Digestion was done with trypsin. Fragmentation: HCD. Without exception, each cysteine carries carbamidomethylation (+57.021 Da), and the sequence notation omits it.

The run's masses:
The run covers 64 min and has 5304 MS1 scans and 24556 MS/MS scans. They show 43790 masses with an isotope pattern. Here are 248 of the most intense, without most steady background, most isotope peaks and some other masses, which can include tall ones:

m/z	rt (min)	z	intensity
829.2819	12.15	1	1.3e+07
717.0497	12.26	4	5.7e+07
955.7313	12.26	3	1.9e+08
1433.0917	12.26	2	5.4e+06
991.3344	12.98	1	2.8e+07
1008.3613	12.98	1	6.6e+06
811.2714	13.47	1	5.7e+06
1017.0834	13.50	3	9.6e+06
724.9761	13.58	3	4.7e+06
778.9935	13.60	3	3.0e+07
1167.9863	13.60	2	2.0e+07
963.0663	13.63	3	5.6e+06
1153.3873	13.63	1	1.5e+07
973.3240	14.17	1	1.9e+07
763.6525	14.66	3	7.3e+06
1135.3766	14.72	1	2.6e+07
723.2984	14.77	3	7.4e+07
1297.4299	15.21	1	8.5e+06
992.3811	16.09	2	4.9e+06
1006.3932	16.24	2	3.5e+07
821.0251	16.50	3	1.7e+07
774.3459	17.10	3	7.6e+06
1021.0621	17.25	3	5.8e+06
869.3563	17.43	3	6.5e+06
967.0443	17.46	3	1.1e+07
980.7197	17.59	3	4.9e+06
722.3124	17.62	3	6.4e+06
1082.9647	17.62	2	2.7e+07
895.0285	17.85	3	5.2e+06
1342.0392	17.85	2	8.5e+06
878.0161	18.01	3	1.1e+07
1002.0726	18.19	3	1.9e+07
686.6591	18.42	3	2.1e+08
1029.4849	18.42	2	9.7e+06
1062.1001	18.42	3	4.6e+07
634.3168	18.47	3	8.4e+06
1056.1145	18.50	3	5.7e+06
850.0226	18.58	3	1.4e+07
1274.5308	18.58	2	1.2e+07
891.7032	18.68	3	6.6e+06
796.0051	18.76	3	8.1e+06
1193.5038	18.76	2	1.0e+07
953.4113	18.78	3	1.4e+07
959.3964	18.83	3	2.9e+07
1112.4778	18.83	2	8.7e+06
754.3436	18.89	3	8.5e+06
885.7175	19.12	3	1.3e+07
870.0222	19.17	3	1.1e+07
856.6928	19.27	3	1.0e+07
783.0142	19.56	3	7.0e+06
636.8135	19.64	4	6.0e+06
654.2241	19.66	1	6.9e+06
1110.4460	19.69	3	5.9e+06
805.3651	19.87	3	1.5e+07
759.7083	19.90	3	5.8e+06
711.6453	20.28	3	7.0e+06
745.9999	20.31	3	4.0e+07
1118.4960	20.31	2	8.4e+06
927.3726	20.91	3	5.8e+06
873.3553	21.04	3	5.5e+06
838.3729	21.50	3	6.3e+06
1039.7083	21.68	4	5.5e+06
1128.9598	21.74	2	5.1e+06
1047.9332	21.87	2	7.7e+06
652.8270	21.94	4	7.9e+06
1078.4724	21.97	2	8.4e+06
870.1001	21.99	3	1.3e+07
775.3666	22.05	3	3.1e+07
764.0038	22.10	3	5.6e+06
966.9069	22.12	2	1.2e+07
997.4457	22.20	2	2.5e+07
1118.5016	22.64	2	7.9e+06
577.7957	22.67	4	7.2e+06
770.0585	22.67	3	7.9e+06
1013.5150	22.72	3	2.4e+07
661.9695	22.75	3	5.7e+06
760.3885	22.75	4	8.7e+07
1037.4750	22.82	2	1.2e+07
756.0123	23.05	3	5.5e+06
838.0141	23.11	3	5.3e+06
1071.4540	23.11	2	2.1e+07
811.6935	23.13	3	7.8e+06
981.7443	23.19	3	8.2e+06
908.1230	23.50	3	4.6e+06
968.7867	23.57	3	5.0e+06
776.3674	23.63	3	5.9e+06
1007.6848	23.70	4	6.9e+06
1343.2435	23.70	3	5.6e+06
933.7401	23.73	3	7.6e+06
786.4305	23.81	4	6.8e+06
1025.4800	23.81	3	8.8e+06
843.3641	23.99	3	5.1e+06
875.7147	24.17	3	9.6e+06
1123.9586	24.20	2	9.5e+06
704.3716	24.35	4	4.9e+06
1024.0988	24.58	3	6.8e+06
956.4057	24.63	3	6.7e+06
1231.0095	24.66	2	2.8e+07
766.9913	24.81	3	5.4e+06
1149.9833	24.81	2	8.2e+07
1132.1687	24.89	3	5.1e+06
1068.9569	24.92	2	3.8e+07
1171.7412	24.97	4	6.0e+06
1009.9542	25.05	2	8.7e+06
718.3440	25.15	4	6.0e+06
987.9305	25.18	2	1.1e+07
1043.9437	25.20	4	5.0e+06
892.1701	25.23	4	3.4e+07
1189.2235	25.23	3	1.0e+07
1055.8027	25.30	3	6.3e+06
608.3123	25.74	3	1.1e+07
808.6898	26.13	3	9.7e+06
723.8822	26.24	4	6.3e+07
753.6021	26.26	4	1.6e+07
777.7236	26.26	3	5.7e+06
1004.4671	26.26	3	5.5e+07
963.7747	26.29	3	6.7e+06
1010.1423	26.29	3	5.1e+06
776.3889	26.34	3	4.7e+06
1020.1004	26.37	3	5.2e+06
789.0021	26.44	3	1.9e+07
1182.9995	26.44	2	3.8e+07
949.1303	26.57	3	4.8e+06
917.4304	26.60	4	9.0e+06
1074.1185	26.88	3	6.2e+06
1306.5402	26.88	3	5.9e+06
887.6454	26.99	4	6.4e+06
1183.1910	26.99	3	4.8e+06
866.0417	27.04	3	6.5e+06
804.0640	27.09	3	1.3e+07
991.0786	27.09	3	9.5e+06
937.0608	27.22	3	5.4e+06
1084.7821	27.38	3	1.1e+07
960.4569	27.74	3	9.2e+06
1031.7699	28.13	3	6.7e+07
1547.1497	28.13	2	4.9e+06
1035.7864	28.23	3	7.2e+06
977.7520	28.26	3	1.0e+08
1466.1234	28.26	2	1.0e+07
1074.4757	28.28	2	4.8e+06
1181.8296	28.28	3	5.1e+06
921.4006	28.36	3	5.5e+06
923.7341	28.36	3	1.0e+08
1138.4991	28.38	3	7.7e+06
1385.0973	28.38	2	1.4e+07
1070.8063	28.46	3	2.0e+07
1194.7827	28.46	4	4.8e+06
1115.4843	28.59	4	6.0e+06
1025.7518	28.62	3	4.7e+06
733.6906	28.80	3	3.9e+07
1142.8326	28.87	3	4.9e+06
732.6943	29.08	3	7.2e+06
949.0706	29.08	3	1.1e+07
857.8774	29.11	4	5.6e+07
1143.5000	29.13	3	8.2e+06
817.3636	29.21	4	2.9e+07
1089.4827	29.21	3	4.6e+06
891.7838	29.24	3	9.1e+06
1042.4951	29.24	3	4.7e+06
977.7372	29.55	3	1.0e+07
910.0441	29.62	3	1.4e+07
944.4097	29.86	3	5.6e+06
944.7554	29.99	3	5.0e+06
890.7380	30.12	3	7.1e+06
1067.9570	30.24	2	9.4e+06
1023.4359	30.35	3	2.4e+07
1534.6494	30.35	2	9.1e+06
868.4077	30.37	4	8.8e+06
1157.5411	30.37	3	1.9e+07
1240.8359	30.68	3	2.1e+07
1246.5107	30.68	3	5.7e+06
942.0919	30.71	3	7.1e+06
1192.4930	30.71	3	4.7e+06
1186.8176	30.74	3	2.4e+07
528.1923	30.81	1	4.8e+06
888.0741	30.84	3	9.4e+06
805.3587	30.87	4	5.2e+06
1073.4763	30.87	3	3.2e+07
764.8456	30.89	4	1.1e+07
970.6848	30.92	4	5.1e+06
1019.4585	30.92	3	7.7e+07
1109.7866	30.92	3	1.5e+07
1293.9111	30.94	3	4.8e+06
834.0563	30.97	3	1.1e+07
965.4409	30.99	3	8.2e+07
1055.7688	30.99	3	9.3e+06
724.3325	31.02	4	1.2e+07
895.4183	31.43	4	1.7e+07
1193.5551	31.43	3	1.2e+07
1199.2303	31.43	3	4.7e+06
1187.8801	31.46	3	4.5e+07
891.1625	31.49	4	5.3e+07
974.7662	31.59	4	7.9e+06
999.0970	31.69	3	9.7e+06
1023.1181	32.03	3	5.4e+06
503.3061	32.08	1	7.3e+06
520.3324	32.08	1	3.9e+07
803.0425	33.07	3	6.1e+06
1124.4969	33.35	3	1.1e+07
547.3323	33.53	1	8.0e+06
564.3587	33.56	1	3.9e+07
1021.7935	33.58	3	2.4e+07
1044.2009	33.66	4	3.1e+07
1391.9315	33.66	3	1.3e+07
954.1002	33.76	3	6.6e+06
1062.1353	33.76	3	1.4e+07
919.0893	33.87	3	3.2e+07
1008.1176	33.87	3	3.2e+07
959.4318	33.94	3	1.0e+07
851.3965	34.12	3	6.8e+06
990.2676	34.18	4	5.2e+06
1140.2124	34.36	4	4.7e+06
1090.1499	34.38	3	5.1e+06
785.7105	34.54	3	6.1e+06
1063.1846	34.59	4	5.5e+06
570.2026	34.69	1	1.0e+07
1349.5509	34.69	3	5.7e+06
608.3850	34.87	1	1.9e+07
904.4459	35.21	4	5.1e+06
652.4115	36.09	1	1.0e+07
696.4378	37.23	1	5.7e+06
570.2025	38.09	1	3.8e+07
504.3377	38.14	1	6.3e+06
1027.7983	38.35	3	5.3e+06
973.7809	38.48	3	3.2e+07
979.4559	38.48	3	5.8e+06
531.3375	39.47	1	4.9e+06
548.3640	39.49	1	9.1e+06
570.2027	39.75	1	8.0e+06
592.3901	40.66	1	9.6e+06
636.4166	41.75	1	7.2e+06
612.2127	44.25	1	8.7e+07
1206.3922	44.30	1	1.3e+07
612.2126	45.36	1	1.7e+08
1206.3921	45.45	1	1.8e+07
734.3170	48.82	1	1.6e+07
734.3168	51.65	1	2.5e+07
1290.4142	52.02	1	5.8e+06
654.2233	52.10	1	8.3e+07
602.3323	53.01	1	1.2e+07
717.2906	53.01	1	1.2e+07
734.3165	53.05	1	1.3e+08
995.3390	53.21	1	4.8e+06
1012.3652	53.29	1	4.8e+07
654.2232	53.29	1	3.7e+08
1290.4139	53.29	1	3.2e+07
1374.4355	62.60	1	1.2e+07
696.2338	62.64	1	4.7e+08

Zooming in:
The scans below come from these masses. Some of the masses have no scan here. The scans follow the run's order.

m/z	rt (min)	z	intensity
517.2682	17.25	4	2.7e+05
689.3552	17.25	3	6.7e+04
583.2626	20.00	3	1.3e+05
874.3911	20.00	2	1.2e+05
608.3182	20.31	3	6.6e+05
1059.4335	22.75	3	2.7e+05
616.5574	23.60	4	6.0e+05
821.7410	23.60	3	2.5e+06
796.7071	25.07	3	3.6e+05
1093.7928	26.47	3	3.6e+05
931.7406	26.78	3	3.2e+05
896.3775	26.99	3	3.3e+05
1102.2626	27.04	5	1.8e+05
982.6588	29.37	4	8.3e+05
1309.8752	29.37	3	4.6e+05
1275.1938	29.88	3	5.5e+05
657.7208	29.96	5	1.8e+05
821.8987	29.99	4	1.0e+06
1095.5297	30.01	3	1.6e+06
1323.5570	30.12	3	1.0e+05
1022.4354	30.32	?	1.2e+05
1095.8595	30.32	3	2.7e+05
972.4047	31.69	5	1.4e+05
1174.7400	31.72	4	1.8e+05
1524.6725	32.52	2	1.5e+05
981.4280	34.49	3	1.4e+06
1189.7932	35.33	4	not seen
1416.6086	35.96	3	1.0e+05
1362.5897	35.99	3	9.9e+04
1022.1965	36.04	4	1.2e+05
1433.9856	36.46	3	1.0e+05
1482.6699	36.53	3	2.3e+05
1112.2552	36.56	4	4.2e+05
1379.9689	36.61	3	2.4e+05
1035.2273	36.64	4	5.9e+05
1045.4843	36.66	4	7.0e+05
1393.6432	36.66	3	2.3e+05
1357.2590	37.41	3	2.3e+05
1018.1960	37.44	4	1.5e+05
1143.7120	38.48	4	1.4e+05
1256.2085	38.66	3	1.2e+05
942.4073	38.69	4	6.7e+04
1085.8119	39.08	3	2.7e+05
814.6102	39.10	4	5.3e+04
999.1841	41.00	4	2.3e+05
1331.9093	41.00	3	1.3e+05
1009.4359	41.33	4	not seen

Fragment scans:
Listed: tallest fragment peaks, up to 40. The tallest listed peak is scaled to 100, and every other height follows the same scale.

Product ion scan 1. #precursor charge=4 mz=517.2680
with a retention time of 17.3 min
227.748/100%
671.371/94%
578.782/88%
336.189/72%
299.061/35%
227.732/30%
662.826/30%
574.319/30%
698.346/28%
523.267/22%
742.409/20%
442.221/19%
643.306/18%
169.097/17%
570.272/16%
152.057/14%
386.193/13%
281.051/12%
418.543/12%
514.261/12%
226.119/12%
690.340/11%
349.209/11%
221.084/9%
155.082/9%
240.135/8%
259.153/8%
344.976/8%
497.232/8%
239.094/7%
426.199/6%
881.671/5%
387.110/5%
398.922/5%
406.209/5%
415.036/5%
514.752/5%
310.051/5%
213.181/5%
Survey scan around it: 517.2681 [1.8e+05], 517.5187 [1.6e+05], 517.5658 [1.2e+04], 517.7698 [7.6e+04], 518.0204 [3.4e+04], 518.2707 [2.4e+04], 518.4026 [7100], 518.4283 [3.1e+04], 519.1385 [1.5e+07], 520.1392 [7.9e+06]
What it could be:
1. KDAQAEKQEQPAAPGPATTK - 0.99
Fragment assignments: {"int. PG": 155.082, "int. PA": 169.097, "b2-H2O": 226.119, "int. PAA": 240.135, "y5^2+": 259.153, "y7^2+": 336.189, "y3": 349.209, "b10^3+": 386.193, "b11^3+": 418.543, "b4-NH3": 426.199, "b12^3+": 442.221, "b5-NH3": 497.232, "b5": 514.261, "b9^2+": 514.752, "b10-NH3^2+": 570.272, "y6": 574.319, "b10^2+": 578.782, "b6": 643.306, "b12^2+": 662.826, "y7": 671.371, "b13^2+": 698.346, "y8": 742.409}

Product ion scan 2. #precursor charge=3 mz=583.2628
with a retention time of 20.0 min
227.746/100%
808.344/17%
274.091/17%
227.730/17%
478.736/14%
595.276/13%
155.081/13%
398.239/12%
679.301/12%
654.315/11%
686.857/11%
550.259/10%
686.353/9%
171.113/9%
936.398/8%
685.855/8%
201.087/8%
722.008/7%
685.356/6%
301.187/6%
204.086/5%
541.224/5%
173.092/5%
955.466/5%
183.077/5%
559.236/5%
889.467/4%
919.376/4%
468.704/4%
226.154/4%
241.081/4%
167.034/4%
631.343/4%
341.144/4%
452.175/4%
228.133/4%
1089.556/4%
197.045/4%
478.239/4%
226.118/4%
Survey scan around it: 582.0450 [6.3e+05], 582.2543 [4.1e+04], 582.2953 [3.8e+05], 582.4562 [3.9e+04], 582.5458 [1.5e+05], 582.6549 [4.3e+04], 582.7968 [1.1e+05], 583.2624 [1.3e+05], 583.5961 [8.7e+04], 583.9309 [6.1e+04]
What it could be:
1. EAEASAPGVQEESSSNR - 0.90
Fragment assignments: {"a2": 173.092, "b2-H2O": 183.077, "b2": 201.087, "int. APG": 226.118, "y8^2+": 468.704, "b6-H2O": 541.224, "y5": 550.259, "b6": 559.236, "y11^2+": 595.276, "y6": 679.301, "y7": 808.344, "y8-NH3": 919.376, "y8": 936.398}

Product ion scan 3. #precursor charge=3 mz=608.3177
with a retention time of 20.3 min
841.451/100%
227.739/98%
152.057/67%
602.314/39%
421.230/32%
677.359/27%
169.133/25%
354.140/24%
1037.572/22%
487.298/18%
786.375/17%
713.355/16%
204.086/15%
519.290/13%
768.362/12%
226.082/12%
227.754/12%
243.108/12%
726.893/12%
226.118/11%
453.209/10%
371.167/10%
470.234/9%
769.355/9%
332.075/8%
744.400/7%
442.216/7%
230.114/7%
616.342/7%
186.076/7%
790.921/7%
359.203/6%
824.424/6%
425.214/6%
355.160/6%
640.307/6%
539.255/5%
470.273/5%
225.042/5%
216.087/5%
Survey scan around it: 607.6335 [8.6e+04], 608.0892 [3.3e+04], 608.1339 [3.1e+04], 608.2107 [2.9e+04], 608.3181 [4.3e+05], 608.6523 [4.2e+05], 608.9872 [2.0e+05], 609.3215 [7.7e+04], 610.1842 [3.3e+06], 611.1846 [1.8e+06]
What it could be:
1. QNQVSTQPVPQEPSRK - 0.99
Fragment assignments: {"b2-NH3": 226.082, "int. QP": 226.118, "int. TQ": 230.114, "b2": 243.108, "b3-NH3": 354.140, "int. PQE": 355.160, "b3": 371.167, "y7^2+": 421.230, "b4-NH3": 453.209, "b4": 470.234, "y4-NH3": 470.273, "y4": 487.298, "y9^2+": 519.290, "b5-H2O": 539.255, "parent-H2O^3+": 602.314, "y5": 616.342, "b6-H2O": 640.307, "y12^2+": 677.359, "y13^2+": 726.893, "y6": 744.400, "b7-H2O": 768.362, "b7": 786.375, "y14^2+": 790.921, "y7-NH3": 824.424, "y7": 841.451, "y9": 1037.572}

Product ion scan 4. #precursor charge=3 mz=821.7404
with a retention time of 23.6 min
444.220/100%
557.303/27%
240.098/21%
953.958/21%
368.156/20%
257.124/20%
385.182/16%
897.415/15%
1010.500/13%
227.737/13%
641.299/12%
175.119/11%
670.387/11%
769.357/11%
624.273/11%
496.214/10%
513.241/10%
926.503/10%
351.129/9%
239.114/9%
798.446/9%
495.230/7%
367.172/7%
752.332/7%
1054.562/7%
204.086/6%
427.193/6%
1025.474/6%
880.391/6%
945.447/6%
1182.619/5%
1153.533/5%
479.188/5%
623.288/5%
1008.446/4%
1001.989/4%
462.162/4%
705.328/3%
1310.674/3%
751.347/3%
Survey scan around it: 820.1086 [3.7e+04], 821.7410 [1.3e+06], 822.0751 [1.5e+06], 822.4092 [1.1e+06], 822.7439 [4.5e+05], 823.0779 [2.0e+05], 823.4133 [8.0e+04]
What it could be:
1. QQQQQQQQQQQQQQILPGDR - 0.99
Fragment assignments: {"y1": 175.119, "b2-H2O": 239.114, "b2-NH3": 240.098, "b2": 257.124, "b3-H2O": 367.172, "b3-NH3": 368.156, "b3": 385.182, "y4-NH3": 427.193, "y4": 444.220, "b4-H2O": 495.230, "b4-NH3": 496.214, "b4": 513.241, "y5": 557.303, "b5-H2O": 623.288, "b5-NH3": 624.273, "b5": 641.299, "y6": 670.387, "b6-H2O": 751.347, "b6-NH3": 752.332, "b6": 769.357, "y7": 798.446, "b7-NH3": 880.391, "b7": 897.415, "y8": 926.503, "b8-NH3": 1008.446, "b8": 1025.474, "y9": 1054.562, "b9": 1153.533, "y10": 1182.619, "y11": 1310.674}

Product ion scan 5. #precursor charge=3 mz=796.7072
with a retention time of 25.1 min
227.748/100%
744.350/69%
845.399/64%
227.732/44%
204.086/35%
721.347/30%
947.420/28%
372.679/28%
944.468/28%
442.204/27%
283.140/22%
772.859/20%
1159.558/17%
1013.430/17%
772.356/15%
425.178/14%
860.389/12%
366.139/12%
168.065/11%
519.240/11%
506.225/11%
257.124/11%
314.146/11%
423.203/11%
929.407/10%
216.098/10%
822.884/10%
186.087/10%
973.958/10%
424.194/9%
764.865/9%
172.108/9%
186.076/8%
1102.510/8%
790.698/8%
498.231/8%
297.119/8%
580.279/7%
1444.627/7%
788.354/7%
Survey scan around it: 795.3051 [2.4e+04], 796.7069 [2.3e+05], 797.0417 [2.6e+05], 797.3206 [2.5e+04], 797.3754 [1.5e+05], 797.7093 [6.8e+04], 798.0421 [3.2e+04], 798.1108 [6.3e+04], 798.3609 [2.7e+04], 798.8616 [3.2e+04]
What it could be:
1. QGAGQPSSFSPGQSQVTPQDQEK - 0.99
Fragment assignments: {"b2": 186.087, "int. QS": 216.098, "b3": 257.124, "int. GQP": 283.140, "b4-NH3": 297.119, "b4": 314.146, "y6^2+": 372.679, "y7^2+": 423.203, "b5-H2O": 424.194, "b5-NH3": 425.178, "b5": 442.204, "int. PGQSQ": 498.231, "int. PSSFS": 506.225, "y4": 519.240, "y10^2+": 580.279, "y13^2+": 721.347, "y6": 744.350, "y14^2+": 764.865, "parent-H2O^3+": 790.698, "y7": 845.399, "b9": 860.389, "b10-H2O": 929.407, "y8": 944.468, "b10": 947.420, "y18^2+": 973.958, "y10": 1159.558}

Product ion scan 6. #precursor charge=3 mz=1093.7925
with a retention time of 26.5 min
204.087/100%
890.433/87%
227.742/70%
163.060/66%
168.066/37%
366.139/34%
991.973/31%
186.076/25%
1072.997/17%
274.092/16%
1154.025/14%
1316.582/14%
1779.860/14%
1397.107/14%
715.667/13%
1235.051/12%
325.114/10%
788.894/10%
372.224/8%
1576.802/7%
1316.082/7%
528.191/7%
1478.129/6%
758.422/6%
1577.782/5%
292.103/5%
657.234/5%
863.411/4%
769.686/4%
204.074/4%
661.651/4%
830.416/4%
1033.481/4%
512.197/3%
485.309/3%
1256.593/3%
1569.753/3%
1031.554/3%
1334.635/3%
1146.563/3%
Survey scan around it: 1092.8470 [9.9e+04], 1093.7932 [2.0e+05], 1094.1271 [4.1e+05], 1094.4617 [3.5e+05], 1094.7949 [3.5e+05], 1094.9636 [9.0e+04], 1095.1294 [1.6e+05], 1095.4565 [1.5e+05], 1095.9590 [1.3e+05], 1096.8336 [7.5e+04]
What it could be:
1. KNSTLCDLCIGPAK carrying about 1703 Da of N-glycan of unsettled composition - 0.90
Fragment assignments: {"HexNAc-2H2O": 168.066, "HexNAc-H2O": 186.076, "HexNAc": 204.087, "HexHexNAc": 366.139, "y4": 372.224, "y5": 485.309, "Hex2HexNAc": 528.191, "Y2^3+": 661.651, "Y3^3+": 715.667, "y7": 758.422, "Y4^3+": 769.686, "Y0^2+": 788.894, "Y1^2+": 890.433, "Y2^2+": 991.973, "y9": 1033.481, "Y3^2+": 1072.997, "y10": 1146.563, "Y4^2+": 1154.025, "Y5^2+": 1235.051, "y12": 1334.635, "Y1": 1779.860}

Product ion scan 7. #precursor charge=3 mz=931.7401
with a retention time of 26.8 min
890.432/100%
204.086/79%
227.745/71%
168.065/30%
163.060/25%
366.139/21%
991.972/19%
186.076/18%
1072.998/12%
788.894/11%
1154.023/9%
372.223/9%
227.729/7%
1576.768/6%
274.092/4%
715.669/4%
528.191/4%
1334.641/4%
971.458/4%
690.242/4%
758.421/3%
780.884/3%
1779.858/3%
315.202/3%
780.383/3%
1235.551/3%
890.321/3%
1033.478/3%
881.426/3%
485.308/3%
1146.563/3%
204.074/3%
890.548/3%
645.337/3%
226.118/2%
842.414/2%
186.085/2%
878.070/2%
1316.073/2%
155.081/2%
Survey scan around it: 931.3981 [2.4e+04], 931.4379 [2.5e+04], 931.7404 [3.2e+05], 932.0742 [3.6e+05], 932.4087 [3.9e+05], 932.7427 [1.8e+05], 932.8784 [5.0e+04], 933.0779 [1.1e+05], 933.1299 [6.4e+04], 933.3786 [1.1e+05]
What it could be:
1. KN(+1216.42)STLCDLCIGPAK - 0.90
Fragment assignments: {"int. GP": 155.081, "HexNAc-2H2O": 168.065, "HexNAc-H2O": 186.076, "HexNAc": 204.086, "b2-NH3": 226.118, "y3": 315.202, "HexHexNAc": 366.139, "y4": 372.223, "y5": 485.308, "Hex2HexNAc": 528.191, "y6": 645.337, "Y3^3+": 715.669, "y7": 758.421, "Y0^2+": 788.894, "Y1^2+": 890.432, "Y2^2+": 991.972, "y9": 1033.478, "Y3^2+": 1072.998, "y10": 1146.563, "Y4^2+": 1154.023, "y12": 1334.641, "Y0": 1576.768, "Y1": 1779.858}

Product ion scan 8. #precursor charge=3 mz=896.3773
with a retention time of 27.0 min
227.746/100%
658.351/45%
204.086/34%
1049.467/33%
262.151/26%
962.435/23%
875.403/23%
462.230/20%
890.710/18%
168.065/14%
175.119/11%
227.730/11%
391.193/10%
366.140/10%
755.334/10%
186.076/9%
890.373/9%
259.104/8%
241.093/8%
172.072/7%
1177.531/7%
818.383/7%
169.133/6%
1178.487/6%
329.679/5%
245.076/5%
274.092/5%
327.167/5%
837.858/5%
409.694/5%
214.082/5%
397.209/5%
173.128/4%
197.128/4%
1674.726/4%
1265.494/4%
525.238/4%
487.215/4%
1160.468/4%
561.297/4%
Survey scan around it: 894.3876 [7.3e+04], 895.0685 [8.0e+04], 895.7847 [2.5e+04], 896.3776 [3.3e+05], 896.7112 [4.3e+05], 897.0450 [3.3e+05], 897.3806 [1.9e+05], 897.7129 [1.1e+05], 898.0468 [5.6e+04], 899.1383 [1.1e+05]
What it could be:
1. GNSLDSDECSLSSGTQSSGCPVAESR - 0.99
Fragment assignments: {"int. PV-CO": 169.133, "b2": 172.072, "y1": 175.119, "int. PV": 197.128, "b3-H2O": 241.093, "int. DE": 245.076, "b3": 259.104, "y2": 262.151, "y6^2+": 329.679, "y3": 391.193, "int. PVAE": 397.209, "y7^2+": 409.694, "y4": 462.230, "b5": 487.215, "y10^2+": 525.238, "y5": 561.297, "y6": 658.351, "y15^2+": 755.334, "y7": 818.383, "y8": 875.403, "parent-H2O^3+": 890.373, "parent-H2O^3+ M+1": 890.710, "y9": 962.435, "y10": 1049.467, "y11": 1177.531, "b12": 1265.494}

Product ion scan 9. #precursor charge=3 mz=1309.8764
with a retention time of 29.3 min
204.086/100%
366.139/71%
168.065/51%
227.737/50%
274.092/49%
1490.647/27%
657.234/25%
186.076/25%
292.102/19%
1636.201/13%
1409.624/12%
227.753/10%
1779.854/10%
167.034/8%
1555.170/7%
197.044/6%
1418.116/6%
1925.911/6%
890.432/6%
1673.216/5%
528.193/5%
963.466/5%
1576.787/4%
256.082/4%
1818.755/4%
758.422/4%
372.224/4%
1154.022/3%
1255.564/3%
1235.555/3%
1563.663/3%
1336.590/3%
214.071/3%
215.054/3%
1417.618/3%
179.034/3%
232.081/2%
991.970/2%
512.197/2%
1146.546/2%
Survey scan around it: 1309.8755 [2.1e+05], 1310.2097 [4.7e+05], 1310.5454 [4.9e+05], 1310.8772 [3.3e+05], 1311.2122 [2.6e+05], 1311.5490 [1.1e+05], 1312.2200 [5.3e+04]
What it could be:
1. KN(+2350.83)STLCDLCIGPAK - 0.90
Fragment assignments: {"HexNAc-2H2O": 168.065, "HexNAc-H2O": 186.076, "HexNAc": 204.086, "NeuAc-H2O": 274.092, "NeuAc": 292.102, "HexHexNAc": 366.139, "y4": 372.224, "HexHexNAcFuc": 512.197, "Hex2HexNAc": 528.193, "HexHexNAcNeuAc": 657.234, "y7": 758.422, "Y1^2+": 890.432, "Y1+Fuc^2+": 963.466, "Y2^2+": 991.970, "y10": 1146.546, "Y4^2+": 1154.022, "Y0": 1576.787, "Y1": 1779.854, "Y1+Fuc": 1925.911}

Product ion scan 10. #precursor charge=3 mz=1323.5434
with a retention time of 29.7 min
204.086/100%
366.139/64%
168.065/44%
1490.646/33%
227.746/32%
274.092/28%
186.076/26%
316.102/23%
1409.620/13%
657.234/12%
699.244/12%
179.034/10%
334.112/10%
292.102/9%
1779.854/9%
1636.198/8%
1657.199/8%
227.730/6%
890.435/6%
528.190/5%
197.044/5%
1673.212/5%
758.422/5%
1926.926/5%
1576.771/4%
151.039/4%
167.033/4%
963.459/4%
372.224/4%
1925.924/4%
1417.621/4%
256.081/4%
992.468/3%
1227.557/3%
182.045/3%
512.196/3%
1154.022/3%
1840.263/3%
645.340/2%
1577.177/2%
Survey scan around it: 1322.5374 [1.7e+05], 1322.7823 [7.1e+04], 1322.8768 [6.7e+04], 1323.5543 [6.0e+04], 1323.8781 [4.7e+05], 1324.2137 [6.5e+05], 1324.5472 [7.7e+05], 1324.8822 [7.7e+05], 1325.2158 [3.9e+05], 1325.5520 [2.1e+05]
What it could be:
1. KN(+2391.86)STLCDLCIGPAK - 0.90
Fragment assignments: {"HexNAc-2H2O": 168.065, "HexNAc-H2O": 186.076, "HexNAc": 204.086, "NeuAc-H2O": 274.092, "NeuAc": 292.102, "HexHexNAc": 366.139, "y4": 372.224, "HexHexNAcFuc": 512.196, "Hex2HexNAc": 528.190, "y6": 645.340, "HexHexNAcNeuAc": 657.234, "y7": 758.422, "Y1^2+": 890.435, "Y1+Fuc^2+": 963.459, "Y4^2+": 1154.022, "Y0": 1576.771, "Y1": 1779.854, "Y1+Fuc": 1925.924, "Y1+Fuc M+1": 1926.926}

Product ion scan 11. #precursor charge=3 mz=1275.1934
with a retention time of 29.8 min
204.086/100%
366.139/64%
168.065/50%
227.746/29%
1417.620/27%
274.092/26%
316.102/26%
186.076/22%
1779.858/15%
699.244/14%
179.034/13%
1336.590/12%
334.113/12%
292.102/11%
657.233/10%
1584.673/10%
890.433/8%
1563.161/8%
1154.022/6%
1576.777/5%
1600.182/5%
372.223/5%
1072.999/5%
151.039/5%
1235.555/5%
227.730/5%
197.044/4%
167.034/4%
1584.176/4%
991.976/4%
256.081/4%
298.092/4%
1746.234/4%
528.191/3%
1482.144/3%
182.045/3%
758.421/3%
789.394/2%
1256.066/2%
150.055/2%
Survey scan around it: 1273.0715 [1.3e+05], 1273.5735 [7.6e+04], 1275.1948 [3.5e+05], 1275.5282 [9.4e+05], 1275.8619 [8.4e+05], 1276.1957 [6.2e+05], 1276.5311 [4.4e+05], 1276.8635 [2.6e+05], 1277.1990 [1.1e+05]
What it could be: not identified

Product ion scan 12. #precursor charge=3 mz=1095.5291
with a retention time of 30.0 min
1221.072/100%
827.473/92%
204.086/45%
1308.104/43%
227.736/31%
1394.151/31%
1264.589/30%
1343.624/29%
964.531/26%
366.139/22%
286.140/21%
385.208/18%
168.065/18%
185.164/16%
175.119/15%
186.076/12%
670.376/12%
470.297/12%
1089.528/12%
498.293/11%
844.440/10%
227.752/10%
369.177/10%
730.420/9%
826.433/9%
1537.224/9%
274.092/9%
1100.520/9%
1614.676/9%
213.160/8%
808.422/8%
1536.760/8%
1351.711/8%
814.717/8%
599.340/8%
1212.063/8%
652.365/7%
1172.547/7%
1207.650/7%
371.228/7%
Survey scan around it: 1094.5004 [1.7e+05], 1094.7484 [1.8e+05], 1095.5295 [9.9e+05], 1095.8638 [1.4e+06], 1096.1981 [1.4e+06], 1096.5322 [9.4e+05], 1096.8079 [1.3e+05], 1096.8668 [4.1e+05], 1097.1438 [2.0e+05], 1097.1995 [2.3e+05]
What it could be:
1. VLDGLTASSPGSGSSSGSNSGGAGSGSVHPGGTAGVLR - 0.90
Fragment assignments: {"y1": 175.119, "a2": 185.164, "b2": 213.160, "int. LDG": 286.140, "b4": 385.208, "a5": 470.297, "b5": 498.293, "b6": 599.340, "b7-H2O": 652.365, "b7": 670.376, "y8": 730.420, "b9-H2O": 826.433, "y9": 827.473, "b9": 844.440, "y10": 964.531, "parent-H2O^3+": 1089.528, "y26^2+": 1100.520, "y28^2+": 1172.547, "y13": 1207.650, "y29-H2O^2+": 1212.063, "y29^2+": 1221.072, "y30^2+": 1264.589, "y31^2+": 1308.104, "y32^2+": 1343.624, "y15": 1351.711, "y33^2+": 1394.151}

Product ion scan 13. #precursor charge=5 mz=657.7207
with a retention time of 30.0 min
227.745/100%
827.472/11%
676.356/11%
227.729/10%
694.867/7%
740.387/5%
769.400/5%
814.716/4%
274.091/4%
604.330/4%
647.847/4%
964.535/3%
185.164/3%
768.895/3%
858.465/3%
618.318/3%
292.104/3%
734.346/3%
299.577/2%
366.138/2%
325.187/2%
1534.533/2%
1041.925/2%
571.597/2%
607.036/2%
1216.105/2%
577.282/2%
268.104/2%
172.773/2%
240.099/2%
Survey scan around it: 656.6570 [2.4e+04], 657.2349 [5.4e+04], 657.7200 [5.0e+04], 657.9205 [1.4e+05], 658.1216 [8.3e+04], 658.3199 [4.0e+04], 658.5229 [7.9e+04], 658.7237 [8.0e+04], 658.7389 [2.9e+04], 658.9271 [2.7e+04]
What it could be:
1. VLDGLTASSPGSGSSSGSNSGGAGSGSVHPGGTAGVLR - 0.60
Fragment assignments: {"a2": 185.164, "y13^2+": 604.330, "y14^2+": 647.847, "y15^2+": 676.356, "y17^2+": 740.387, "y18^2+": 768.895, "y18^2+ M+1": 769.400, "y9": 827.472, "y10": 964.535}

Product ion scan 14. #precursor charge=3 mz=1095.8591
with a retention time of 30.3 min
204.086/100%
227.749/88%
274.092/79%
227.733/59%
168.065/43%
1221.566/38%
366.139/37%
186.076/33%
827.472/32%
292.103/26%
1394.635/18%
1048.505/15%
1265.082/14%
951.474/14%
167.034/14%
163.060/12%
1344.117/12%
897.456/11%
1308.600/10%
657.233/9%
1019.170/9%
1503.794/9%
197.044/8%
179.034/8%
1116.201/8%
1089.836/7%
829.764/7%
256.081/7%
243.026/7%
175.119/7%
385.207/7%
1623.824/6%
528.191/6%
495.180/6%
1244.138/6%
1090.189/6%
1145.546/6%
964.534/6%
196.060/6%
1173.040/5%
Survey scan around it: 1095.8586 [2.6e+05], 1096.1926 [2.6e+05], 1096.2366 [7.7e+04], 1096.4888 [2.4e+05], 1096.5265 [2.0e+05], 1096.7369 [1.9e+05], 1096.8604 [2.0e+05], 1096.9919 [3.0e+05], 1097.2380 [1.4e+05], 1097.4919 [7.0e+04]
Against scan 12, this peptide measures about 0.99 Da heavier. Recurring here: scan 12's b4, y1, y9 and y10. Moved by the same mass, divided by the ion's charge: that scan's y28^2+ to 1173.040, y29^2+ to 1221.566, y30^2+ to 1265.082, y31^2+ to 1308.600, y32^2+ to 1344.117.
What it could be:
1. VLDGLTASSPGSGSSSGSN(+0.98)SGGAGSGSVHPGGTAGVLR - 0.75
Fragment assignments: {"y1": 175.119, "b4": 385.207, "y9": 827.472, "y10": 964.534, "parent-NH3^3+": 1090.189, "y28^2+": 1173.040, "y29^2+": 1221.566, "y30^2+": 1265.082, "y31^2+": 1308.600, "y32^2+": 1344.117, "y33^2+": 1394.635, "y19": 1623.824}

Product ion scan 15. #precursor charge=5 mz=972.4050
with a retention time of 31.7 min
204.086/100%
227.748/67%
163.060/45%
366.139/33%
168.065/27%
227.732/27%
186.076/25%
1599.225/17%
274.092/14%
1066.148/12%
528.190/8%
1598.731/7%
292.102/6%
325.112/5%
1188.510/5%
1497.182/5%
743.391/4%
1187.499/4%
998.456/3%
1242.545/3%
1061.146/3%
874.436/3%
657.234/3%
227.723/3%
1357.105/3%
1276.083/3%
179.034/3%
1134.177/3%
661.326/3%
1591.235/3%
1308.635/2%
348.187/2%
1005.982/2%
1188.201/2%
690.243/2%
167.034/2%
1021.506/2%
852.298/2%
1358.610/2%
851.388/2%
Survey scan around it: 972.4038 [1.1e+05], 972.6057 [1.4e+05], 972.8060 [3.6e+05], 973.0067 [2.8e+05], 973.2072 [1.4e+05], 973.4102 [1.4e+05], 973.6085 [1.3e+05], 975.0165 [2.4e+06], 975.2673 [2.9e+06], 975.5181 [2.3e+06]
What it could be: no confident match

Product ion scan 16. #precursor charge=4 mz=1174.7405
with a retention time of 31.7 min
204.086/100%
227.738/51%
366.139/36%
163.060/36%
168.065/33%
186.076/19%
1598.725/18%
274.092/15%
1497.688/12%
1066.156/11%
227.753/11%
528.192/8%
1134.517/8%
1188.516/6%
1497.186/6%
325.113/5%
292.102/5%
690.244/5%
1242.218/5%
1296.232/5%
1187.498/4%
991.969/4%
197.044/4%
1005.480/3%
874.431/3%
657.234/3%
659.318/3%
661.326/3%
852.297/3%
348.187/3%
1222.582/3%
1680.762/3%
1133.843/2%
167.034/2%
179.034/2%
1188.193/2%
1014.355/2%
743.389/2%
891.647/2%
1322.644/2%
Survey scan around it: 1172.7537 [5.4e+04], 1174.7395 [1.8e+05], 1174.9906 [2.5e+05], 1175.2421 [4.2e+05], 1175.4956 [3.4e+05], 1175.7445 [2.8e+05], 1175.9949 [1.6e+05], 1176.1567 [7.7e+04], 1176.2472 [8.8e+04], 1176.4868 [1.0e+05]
What it could be:
1. KIDGDTIMFSNVQESSSAVYQCNASNK carrying about 1703 Da of N-glycan of unsettled composition - 0.90
Fragment assignments: {"HexNAc-2H2O": 168.065, "HexNAc-H2O": 186.076, "HexNAc": 204.086, "y3": 348.187, "HexHexNAc": 366.139, "Hex2HexNAc": 528.192, "b12^2+": 661.326, "b7": 743.389, "b8": 874.431, "b19^2+": 1005.480, "Y1^3+": 1066.156, "Y2^3+": 1133.843, "b11": 1222.582, "Y0^2+": 1497.186, "Y0^2+ M+1": 1497.688, "Y1^2+": 1598.725}

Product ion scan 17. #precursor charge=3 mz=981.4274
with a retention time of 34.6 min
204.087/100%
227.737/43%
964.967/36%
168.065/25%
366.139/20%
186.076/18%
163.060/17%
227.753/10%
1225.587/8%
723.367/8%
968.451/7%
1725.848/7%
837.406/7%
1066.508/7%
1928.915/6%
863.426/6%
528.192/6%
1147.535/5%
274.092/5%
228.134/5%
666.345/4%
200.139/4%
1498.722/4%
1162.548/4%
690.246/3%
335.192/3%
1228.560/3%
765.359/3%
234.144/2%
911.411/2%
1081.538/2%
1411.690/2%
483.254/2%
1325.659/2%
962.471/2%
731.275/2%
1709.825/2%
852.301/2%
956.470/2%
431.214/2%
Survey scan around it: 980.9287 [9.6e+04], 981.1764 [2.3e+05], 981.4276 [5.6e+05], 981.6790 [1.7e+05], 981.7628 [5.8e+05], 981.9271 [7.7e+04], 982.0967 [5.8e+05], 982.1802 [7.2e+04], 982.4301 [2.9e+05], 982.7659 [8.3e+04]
What it could be:
1. N(+1216.42)LSSVGSLMNGPSFTSK - 0.90
Fragment assignments: {"HexNAc-2H2O": 168.065, "HexNAc-H2O": 186.076, "a2": 200.139, "HexNAc": 204.087, "b2": 228.134, "y2": 234.144, "y3": 335.192, "HexHexNAc": 366.139, "b5-H2O": 483.254, "Hex2HexNAc": 528.192, "y6": 666.345, "y7": 723.367, "Y3^3+": 765.359, "y8": 837.406, "Y0^2+": 863.426, "Y1^2+": 964.967, "y9": 968.451, "Y2^2+": 1066.508, "y10": 1081.538, "Y3^2+": 1147.535, "y12": 1225.587, "Y4^2+": 1228.560, "y14": 1411.690, "y15": 1498.722, "Y0": 1725.848, "Y1": 1928.915}

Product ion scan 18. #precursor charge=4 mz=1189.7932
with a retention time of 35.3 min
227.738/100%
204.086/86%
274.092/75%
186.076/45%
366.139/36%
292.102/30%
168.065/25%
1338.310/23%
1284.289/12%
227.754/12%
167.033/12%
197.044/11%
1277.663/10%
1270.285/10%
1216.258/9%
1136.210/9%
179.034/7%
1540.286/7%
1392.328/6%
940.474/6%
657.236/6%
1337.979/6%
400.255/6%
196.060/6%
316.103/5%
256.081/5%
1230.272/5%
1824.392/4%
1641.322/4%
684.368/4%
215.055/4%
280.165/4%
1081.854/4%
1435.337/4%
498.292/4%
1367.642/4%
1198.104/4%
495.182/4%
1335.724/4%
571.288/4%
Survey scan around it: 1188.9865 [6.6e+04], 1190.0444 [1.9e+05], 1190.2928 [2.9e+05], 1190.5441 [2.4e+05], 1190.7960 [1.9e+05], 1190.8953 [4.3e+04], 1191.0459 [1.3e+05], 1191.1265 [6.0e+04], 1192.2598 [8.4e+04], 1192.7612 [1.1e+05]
What it could be: none found

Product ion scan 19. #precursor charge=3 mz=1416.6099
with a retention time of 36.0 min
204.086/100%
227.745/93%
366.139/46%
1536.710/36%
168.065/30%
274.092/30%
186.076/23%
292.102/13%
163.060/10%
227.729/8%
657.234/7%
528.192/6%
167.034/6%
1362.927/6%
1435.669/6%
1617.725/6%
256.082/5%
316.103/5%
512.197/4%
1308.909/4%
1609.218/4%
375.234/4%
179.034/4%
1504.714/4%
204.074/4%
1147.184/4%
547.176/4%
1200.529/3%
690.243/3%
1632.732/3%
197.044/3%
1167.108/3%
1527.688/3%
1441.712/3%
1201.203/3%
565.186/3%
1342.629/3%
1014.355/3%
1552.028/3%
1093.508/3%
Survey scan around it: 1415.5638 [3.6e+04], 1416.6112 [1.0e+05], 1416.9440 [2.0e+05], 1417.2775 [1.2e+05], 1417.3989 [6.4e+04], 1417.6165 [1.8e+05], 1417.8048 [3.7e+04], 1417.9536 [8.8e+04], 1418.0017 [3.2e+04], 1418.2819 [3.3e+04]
What it could be: no peptide assigned

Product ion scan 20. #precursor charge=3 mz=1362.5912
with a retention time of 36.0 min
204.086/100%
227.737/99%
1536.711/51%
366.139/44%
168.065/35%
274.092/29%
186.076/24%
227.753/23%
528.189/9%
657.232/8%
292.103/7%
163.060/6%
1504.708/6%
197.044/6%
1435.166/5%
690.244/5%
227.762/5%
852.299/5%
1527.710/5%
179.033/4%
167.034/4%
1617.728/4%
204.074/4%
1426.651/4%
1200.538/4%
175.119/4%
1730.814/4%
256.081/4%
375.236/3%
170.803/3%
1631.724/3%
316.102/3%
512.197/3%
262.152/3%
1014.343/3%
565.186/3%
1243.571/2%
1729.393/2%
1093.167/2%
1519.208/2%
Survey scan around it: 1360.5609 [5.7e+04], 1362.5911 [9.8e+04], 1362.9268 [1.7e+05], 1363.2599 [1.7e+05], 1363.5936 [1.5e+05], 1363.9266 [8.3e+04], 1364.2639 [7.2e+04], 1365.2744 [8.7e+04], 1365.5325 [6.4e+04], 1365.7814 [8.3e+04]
What it could be:
1. GIASLTM(+15.99)DTHEAVVGNYTCEVTELSR plus an N-glycan near 1216 Da; its composition is open - 0.90
Fragment assignments: {"HexNAc-2H2O": 168.065, "y1": 175.119, "HexNAc-H2O": 186.076, "HexNAc": 204.086, "y2": 262.152, "HexHexNAc": 366.139, "y3": 375.236, "Hex2HexNAc": 528.189, "Y4^3+": 1200.538, "b12": 1243.571, "Y0^2+": 1435.166, "y13": 1527.710, "Y1^2+": 1536.711}

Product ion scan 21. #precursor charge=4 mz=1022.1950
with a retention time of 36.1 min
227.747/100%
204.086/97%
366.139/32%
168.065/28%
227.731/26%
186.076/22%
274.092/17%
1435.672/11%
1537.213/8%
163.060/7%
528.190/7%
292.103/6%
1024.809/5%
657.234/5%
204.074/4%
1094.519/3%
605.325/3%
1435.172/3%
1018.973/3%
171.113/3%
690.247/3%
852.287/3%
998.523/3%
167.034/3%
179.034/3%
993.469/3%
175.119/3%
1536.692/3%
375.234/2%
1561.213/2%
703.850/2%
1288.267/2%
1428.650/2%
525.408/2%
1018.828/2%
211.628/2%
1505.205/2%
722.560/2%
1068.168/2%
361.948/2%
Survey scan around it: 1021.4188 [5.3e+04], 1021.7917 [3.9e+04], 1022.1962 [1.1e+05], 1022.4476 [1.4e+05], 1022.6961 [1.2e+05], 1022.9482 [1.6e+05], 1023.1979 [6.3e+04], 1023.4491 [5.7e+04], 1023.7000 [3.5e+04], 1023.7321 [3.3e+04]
What it could be:
1. GIASLTM(+15.99)DTHEAVVGNYTCEVTELSR with an N-glycan of about 1216 Da, composition not settled - 0.90
Fragment assignments: {"HexNAc-2H2O": 168.065, "b2": 171.113, "y1": 175.119, "HexNAc-H2O": 186.076, "HexNAc": 204.086, "HexHexNAc": 366.139, "y3": 375.234, "Hex2HexNAc": 528.190, "y5": 605.325, "y8": 993.469, "b19^2+": 1018.973, "Y1^3+": 1024.809, "y9": 1094.519, "y12": 1428.650, "Y0^2+": 1435.172, "Y0^2+ M+1": 1435.672, "Y1^2+": 1536.692}

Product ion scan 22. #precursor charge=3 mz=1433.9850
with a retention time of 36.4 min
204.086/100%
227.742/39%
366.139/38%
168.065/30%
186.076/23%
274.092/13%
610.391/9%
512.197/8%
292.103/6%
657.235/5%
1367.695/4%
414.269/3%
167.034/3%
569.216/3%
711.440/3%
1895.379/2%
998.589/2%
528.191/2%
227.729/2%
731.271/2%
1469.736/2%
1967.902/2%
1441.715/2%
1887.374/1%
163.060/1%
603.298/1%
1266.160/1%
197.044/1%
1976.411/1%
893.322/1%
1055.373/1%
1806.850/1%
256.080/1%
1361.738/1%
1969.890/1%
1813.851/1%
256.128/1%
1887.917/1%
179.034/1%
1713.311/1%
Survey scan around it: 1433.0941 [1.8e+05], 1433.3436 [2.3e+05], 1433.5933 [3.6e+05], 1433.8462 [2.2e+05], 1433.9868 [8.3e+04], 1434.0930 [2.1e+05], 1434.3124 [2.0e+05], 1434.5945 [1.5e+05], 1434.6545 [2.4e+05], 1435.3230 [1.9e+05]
What it could be: no confident match

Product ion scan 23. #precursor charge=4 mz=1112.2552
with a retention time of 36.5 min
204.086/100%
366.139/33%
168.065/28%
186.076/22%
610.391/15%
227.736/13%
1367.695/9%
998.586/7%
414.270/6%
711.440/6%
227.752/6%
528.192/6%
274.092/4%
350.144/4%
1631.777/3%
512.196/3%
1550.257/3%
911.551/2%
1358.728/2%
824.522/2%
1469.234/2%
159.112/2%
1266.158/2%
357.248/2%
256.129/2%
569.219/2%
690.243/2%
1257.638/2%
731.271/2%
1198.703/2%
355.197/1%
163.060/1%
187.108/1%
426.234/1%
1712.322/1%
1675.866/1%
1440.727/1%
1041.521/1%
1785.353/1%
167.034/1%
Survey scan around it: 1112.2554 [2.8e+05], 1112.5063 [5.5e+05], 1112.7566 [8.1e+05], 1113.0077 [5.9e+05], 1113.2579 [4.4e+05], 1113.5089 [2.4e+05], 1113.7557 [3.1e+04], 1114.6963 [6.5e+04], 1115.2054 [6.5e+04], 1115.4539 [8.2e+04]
What it could be:
1. SVSVAAGDSATLNCTVSSLTPVGPIK, glycosylated (about 1915 Da of glycan, composition uncertain) - 0.90
Fragment assignments: {"a2": 159.112, "HexNAc-2H2O": 168.065, "HexNAc-H2O": 186.076, "b2": 187.108, "HexNAc": 204.086, "b3-H2O": 256.129, "b4-H2O": 355.197, "y3": 357.248, "HexHexNAc": 366.139, "y4": 414.270, "b5-H2O": 426.234, "HexHexNAcFuc": 512.196, "Hex2HexNAc": 528.192, "y6": 610.391, "y7": 711.440, "y8": 824.522, "y9": 911.551, "y10": 998.586, "b12-H2O": 1041.521, "y12": 1198.703, "Y0^2+": 1266.158, "y13": 1358.728, "Y1^2+": 1367.695, "Y1+Fuc^2+": 1440.727, "Y2^2+": 1469.234, "Y3^2+": 1550.257, "Y5^2+": 1712.322}

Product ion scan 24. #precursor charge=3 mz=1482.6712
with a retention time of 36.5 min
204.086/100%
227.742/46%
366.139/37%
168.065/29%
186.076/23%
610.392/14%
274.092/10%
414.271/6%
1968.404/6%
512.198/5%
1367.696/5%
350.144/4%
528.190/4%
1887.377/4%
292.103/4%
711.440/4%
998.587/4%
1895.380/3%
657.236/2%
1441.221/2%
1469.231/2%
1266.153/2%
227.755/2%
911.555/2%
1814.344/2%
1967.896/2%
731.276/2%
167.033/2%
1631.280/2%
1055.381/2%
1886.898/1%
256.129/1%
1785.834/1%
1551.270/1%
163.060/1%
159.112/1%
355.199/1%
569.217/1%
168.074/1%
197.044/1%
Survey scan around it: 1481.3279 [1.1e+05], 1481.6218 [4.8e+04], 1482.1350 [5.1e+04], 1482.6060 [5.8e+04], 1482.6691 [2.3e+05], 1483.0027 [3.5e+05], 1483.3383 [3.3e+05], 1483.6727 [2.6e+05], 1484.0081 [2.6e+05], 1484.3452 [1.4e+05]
What it could be:
1. SVSVAAGDSATLNCTVSSLTPVGPIK plus an N-glycan near 1915 Da; its composition is open - 0.90
Fragment assignments: {"a2": 159.112, "HexNAc-2H2O": 168.065, "HexNAc-H2O": 186.076, "HexNAc": 204.086, "b3-H2O": 256.129, "b4-H2O": 355.199, "HexHexNAc": 366.139, "y4": 414.271, "HexHexNAcFuc": 512.198, "Hex2HexNAc": 528.190, "y6": 610.392, "y7": 711.440, "y9": 911.555, "y10": 998.587, "Y0^2+": 1266.153, "Y1^2+": 1367.696, "Y2^2+": 1469.231, "Y4^2+": 1631.280}

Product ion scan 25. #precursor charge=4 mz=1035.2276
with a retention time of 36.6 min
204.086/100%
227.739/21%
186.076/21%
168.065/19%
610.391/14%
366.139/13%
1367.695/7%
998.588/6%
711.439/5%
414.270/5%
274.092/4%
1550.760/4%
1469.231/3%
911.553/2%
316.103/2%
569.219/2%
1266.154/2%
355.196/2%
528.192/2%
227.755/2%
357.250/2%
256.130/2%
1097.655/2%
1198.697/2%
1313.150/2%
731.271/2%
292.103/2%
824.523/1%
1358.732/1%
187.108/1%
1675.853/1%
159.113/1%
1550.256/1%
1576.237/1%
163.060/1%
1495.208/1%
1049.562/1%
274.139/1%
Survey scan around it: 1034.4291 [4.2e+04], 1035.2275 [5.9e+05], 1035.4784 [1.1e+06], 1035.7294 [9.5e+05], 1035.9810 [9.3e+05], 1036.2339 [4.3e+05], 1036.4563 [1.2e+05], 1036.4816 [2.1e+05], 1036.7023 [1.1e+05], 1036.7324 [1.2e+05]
What it could be:
1. SVSVAAGDSATLNCTVSSLTPVGPIK plus an N-glycan near 1607 Da; its composition is open - 0.90
Fragment assignments: {"a2": 159.113, "HexNAc-2H2O": 168.065, "HexNAc-H2O": 186.076, "b2": 187.108, "HexNAc": 204.086, "b3-H2O": 256.130, "b3": 274.139, "b4-H2O": 355.196, "y3": 357.250, "HexHexNAc": 366.139, "y4": 414.270, "Hex2HexNAc": 528.192, "y6": 610.391, "y7": 711.439, "y8": 824.523, "y9": 911.553, "y10": 998.588, "y11": 1097.655, "y12": 1198.697, "Y0^2+": 1266.154, "y13": 1358.732, "Y1^2+": 1367.695, "Y2^2+": 1469.231, "Y3^2+": 1550.256, "Y3^2+ M+1": 1550.760}

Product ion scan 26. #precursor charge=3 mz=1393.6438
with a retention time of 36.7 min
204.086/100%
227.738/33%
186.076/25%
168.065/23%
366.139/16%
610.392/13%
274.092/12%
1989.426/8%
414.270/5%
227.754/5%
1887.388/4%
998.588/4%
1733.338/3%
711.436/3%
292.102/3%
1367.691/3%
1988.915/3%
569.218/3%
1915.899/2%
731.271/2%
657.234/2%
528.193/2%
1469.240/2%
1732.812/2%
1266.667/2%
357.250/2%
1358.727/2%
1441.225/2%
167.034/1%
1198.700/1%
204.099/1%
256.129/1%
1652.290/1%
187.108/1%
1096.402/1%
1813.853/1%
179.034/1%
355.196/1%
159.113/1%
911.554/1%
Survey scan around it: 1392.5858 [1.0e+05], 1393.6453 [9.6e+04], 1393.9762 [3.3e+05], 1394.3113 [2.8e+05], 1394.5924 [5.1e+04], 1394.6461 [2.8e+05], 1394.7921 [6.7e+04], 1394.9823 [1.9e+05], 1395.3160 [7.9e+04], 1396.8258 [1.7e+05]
What it could be:
1. SVSVAAGDSATLNCTVSSLTPVGPIK with an N-glycan of about 1648 Da, composition not settled - 0.90
Fragment assignments: {"a2": 159.113, "HexNAc-2H2O": 168.065, "HexNAc-H2O": 186.076, "b2": 187.108, "HexNAc": 204.086, "b3-H2O": 256.129, "b4-H2O": 355.196, "y3": 357.250, "HexHexNAc": 366.139, "y4": 414.270, "Hex2HexNAc": 528.193, "y6": 610.392, "y7": 711.436, "y9": 911.554, "y10": 998.588, "y12": 1198.700, "y13": 1358.727, "Y1^2+": 1367.691, "Y2^2+": 1469.240}

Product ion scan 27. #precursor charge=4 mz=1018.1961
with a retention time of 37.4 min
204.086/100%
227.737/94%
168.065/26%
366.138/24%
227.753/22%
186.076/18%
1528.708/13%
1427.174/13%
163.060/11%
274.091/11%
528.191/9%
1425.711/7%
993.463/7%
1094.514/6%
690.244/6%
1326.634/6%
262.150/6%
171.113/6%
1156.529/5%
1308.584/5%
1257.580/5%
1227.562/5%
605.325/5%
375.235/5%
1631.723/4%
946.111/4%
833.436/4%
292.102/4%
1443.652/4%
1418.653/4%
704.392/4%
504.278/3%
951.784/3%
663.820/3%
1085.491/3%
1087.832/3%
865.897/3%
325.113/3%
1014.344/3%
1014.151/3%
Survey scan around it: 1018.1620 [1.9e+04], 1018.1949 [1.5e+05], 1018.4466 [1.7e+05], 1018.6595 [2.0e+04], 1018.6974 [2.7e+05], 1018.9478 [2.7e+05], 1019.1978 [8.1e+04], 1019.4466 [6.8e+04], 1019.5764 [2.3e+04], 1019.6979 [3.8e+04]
What it could be:
1. GIASLTMDTHEAVVGNYTCEVTELSR, glycosylated (about 1216 Da of glycan, composition uncertain) - 0.90
Fragment assignments: {"HexNAc-2H2O": 168.065, "b2": 171.113, "HexNAc-H2O": 186.076, "HexNAc": 204.086, "y2": 262.150, "HexHexNAc": 366.138, "y3": 375.235, "y4": 504.278, "Hex2HexNAc": 528.191, "y5": 605.325, "b13^2+": 663.820, "y6": 704.392, "y7": 833.436, "Y0^3+": 951.784, "y8": 993.463, "y9": 1094.514, "b11": 1156.529, "b12": 1227.562, "y10": 1257.580, "b13": 1326.634, "b14": 1425.711, "Y0^2+": 1427.174, "Y1^2+": 1528.708}

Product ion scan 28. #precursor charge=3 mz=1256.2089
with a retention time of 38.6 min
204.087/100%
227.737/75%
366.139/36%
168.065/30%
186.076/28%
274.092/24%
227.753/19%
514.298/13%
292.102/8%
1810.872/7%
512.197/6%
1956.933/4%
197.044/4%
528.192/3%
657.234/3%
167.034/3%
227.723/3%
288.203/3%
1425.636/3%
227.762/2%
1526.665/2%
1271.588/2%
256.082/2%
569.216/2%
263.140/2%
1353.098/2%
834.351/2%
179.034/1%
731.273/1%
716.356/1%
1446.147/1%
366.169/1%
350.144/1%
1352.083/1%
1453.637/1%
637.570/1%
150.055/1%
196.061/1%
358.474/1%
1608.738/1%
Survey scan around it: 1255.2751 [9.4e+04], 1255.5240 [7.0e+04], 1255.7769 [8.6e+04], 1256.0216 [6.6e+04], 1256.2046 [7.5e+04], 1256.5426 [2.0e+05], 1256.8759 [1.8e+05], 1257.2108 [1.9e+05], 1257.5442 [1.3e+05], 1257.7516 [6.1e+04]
What it could be:
1. EQLFFNLSDPELR with an N-glycan of about 2159 Da, composition not settled - 0.90
Fragment assignments: {"HexNAc-2H2O": 168.065, "HexNAc-H2O": 186.076, "HexNAc": 204.087, "y2": 288.203, "HexHexNAc": 366.139, "HexHexNAcFuc": 512.197, "y4": 514.298, "Hex2HexNAc": 528.192, "y6": 716.356, "Y1": 1810.872, "Y1+Fuc": 1956.933}

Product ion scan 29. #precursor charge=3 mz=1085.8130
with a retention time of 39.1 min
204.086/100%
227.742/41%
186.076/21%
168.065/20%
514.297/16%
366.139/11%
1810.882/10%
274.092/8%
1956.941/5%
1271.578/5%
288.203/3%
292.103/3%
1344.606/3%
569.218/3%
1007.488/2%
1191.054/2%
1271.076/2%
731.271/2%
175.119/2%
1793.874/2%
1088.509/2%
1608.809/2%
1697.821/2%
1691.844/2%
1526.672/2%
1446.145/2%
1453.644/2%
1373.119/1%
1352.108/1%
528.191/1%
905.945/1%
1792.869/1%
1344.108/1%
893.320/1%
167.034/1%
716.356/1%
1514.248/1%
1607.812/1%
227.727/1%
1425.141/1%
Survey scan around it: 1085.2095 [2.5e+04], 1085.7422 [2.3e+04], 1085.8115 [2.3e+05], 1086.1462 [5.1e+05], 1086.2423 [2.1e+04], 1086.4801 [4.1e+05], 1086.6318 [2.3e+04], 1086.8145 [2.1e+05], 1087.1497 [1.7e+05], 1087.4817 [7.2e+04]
What it could be:
1. EQLFFNLSDPELR with an N-glycan of about 1648 Da, composition not settled - 0.90
Fragment assignments: {"HexNAc-2H2O": 168.065, "y1": 175.119, "HexNAc-H2O": 186.076, "HexNAc": 204.086, "y2": 288.203, "HexHexNAc": 366.139, "y4": 514.297, "Hex2HexNAc": 528.191, "y6": 716.356, "Y1^2+": 905.945, "Y2^2+": 1007.488, "Y3^2+": 1088.509, "Y0": 1607.812, "Y0 M+1": 1608.809, "Y1": 1810.882, "Y1+Fuc": 1956.941}

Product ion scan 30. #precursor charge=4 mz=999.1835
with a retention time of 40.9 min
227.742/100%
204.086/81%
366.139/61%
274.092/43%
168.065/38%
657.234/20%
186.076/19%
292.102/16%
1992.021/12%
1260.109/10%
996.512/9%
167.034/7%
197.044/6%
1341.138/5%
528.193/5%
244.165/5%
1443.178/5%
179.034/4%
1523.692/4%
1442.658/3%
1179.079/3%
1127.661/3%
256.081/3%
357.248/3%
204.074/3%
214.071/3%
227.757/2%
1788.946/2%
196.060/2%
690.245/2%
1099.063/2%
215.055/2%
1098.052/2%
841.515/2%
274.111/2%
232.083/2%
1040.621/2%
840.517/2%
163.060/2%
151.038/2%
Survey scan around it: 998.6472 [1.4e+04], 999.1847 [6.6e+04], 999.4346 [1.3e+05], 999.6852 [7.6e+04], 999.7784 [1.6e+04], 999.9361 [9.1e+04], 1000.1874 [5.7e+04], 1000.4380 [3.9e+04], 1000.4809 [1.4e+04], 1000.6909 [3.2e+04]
What it could be:
1. LDN(+2204.77)TSMSTVIDGVVLPK - 0.90
Fragment assignments: {"HexNAc-2H2O": 168.065, "HexNAc-H2O": 186.076, "HexNAc": 204.086, "y2": 244.165, "NeuAc-H2O": 274.092, "NeuAc": 292.102, "y3": 357.248, "HexHexNAc": 366.139, "Hex2HexNAc": 528.193, "HexHexNAcNeuAc": 657.234, "y8": 840.517, "y8 M+1": 841.515, "Y1^2+": 996.512, "y10": 1040.621, "Y2^2+": 1098.052, "y11": 1127.661, "Y3^2+": 1179.079, "Y4^2+": 1260.109, "Y5^2+": 1341.138, "Y0": 1788.946, "Y1": 1992.021}

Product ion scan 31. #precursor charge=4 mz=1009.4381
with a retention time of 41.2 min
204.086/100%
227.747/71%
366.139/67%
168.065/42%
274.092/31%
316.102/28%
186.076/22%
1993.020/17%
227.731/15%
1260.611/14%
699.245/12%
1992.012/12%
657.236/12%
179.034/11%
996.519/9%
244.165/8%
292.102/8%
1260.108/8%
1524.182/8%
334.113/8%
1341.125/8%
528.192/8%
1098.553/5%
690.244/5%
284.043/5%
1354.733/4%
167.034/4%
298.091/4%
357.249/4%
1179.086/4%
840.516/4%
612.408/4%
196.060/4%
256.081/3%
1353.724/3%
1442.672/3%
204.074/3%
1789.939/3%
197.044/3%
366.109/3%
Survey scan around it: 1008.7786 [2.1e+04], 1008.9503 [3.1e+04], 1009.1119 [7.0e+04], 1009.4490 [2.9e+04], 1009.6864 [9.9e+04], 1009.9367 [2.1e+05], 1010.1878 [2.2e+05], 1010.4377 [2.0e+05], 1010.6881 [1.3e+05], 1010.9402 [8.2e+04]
What it could be:
1. LDN(+2245.80)TSMSTVIDGVVLPK - 0.90
Fragment assignments: {"HexNAc-2H2O": 168.065, "HexNAc-H2O": 186.076, "HexNAc": 204.086, "y2": 244.165, "NeuAc-H2O": 274.092, "NeuAc": 292.102, "y3": 357.249, "HexHexNAc": 366.139, "Hex2HexNAc": 528.192, "y6": 612.408, "HexHexNAcNeuAc": 657.236, "y8": 840.516, "Y1^2+": 996.519, "Y3^2+": 1179.086, "Y4^2+": 1260.108, "Y4^2+ M+1": 1260.611, "Y5^2+": 1341.125, "Y1": 1992.012, "Y1 M+1": 1993.020}

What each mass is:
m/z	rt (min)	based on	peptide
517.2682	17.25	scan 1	KDAQAEKQEQPAAPGPATTK
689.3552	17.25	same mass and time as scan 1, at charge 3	KDAQAEKQEQPAAPGPATTK
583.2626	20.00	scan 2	EAEASAPGVQEESSSNR
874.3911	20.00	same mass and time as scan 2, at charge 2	EAEASAPGVQEESSSNR
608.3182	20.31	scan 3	QNQVSTQPVPQEPSRK
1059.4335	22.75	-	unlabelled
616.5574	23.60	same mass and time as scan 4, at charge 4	QQQQQQQQQQQQQQILPGDR
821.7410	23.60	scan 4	QQQQQQQQQQQQQQILPGDR
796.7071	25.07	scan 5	QGAGQPSSFSPGQSQVTPQDQEK
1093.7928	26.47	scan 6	KNSTLCDLCIGPAK carrying about 1703 Da of N-glycan of unsettled composition
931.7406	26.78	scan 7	KN(+1216.42)STLCDLCIGPAK
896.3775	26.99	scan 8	GNSLDSDECSLSSGTQSSGCPVAESR
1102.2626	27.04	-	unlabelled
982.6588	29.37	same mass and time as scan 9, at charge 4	KN(+2350.83)STLCDLCIGPAK
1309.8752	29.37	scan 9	KN(+2350.83)STLCDLCIGPAK
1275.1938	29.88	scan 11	unlabelled
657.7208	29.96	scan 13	VLDGLTASSPGSGSSSGSNSGGAGSGSVHPGGTAGVLR (uncertain)
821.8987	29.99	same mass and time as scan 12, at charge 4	VLDGLTASSPGSGSSSGSNSGGAGSGSVHPGGTAGVLR
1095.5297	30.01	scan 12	VLDGLTASSPGSGSSSGSNSGGAGSGSVHPGGTAGVLR
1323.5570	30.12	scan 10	KN(+2391.86)STLCDLCIGPAK
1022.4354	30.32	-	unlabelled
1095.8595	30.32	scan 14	VLDGLTASSPGSGSSSGSN(+0.98)SGGAGSGSVHPGGTAGVLR (uncertain)
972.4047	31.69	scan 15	unlabelled
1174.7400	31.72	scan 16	KIDGDTIMFSNVQESSSAVYQCNASNK, glycosylated (about 1703 Da of glycan, composition uncertain)
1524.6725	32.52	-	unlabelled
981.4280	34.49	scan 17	N(+1216.42)LSSVGSLMNGPSFTSK
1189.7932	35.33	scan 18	unlabelled
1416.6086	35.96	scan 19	unlabelled
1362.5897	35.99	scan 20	GIASLTM(+15.99)DTHEAVVGNYTCEVTELSR with an N-glycan of about 1216 Da, composition not settled
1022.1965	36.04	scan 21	GIASLTM(+15.99)DTHEAVVGNYTCEVTELSR plus an N-glycan near 1216 Da; its composition is open
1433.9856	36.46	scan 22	unlabelled
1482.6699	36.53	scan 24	SVSVAAGDSATLNCTVSSLTPVGPIK plus an N-glycan near 1915 Da; its composition is open
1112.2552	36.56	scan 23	SVSVAAGDSATLNCTVSSLTPVGPIK with an N-glycan of about 1915 Da, composition not settled
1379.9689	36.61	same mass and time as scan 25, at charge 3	SVSVAAGDSATLNCTVSSLTPVGPIK, glycosylated (about 1607 Da of glycan, composition uncertain)
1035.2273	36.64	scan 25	SVSVAAGDSATLNCTVSSLTPVGPIK carrying about 1607 Da of N-glycan of unsettled composition
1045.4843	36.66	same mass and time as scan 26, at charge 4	SVSVAAGDSATLNCTVSSLTPVGPIK with an N-glycan of about 1648 Da, composition not settled
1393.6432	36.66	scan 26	SVSVAAGDSATLNCTVSSLTPVGPIK, glycosylated (about 1648 Da of glycan, composition uncertain)
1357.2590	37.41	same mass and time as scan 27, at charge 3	GIASLTMDTHEAVVGNYTCEVTELSR with an N-glycan of about 1216 Da, composition not settled
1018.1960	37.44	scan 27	GIASLTMDTHEAVVGNYTCEVTELSR with an N-glycan of about 1216 Da, composition not settled
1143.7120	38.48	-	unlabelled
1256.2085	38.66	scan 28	EQLFFNLSDPELR plus an N-glycan near 2159 Da; its composition is open
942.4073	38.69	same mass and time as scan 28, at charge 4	EQLFFNLSDPELR with an N-glycan of about 2159 Da, composition not settled
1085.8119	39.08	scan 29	EQLFFNLSDPELR carrying about 1648 Da of N-glycan of unsettled composition
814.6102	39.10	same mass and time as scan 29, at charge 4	EQLFFNLSDPELR carrying about 1648 Da of N-glycan of unsettled composition
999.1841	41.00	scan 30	LDN(+2204.77)TSMSTVIDGVVLPK
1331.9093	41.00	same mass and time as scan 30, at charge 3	LDN(+2204.77)TSMSTVIDGVVLPK
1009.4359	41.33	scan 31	LDN(+2245.80)TSMSTVIDGVVLPK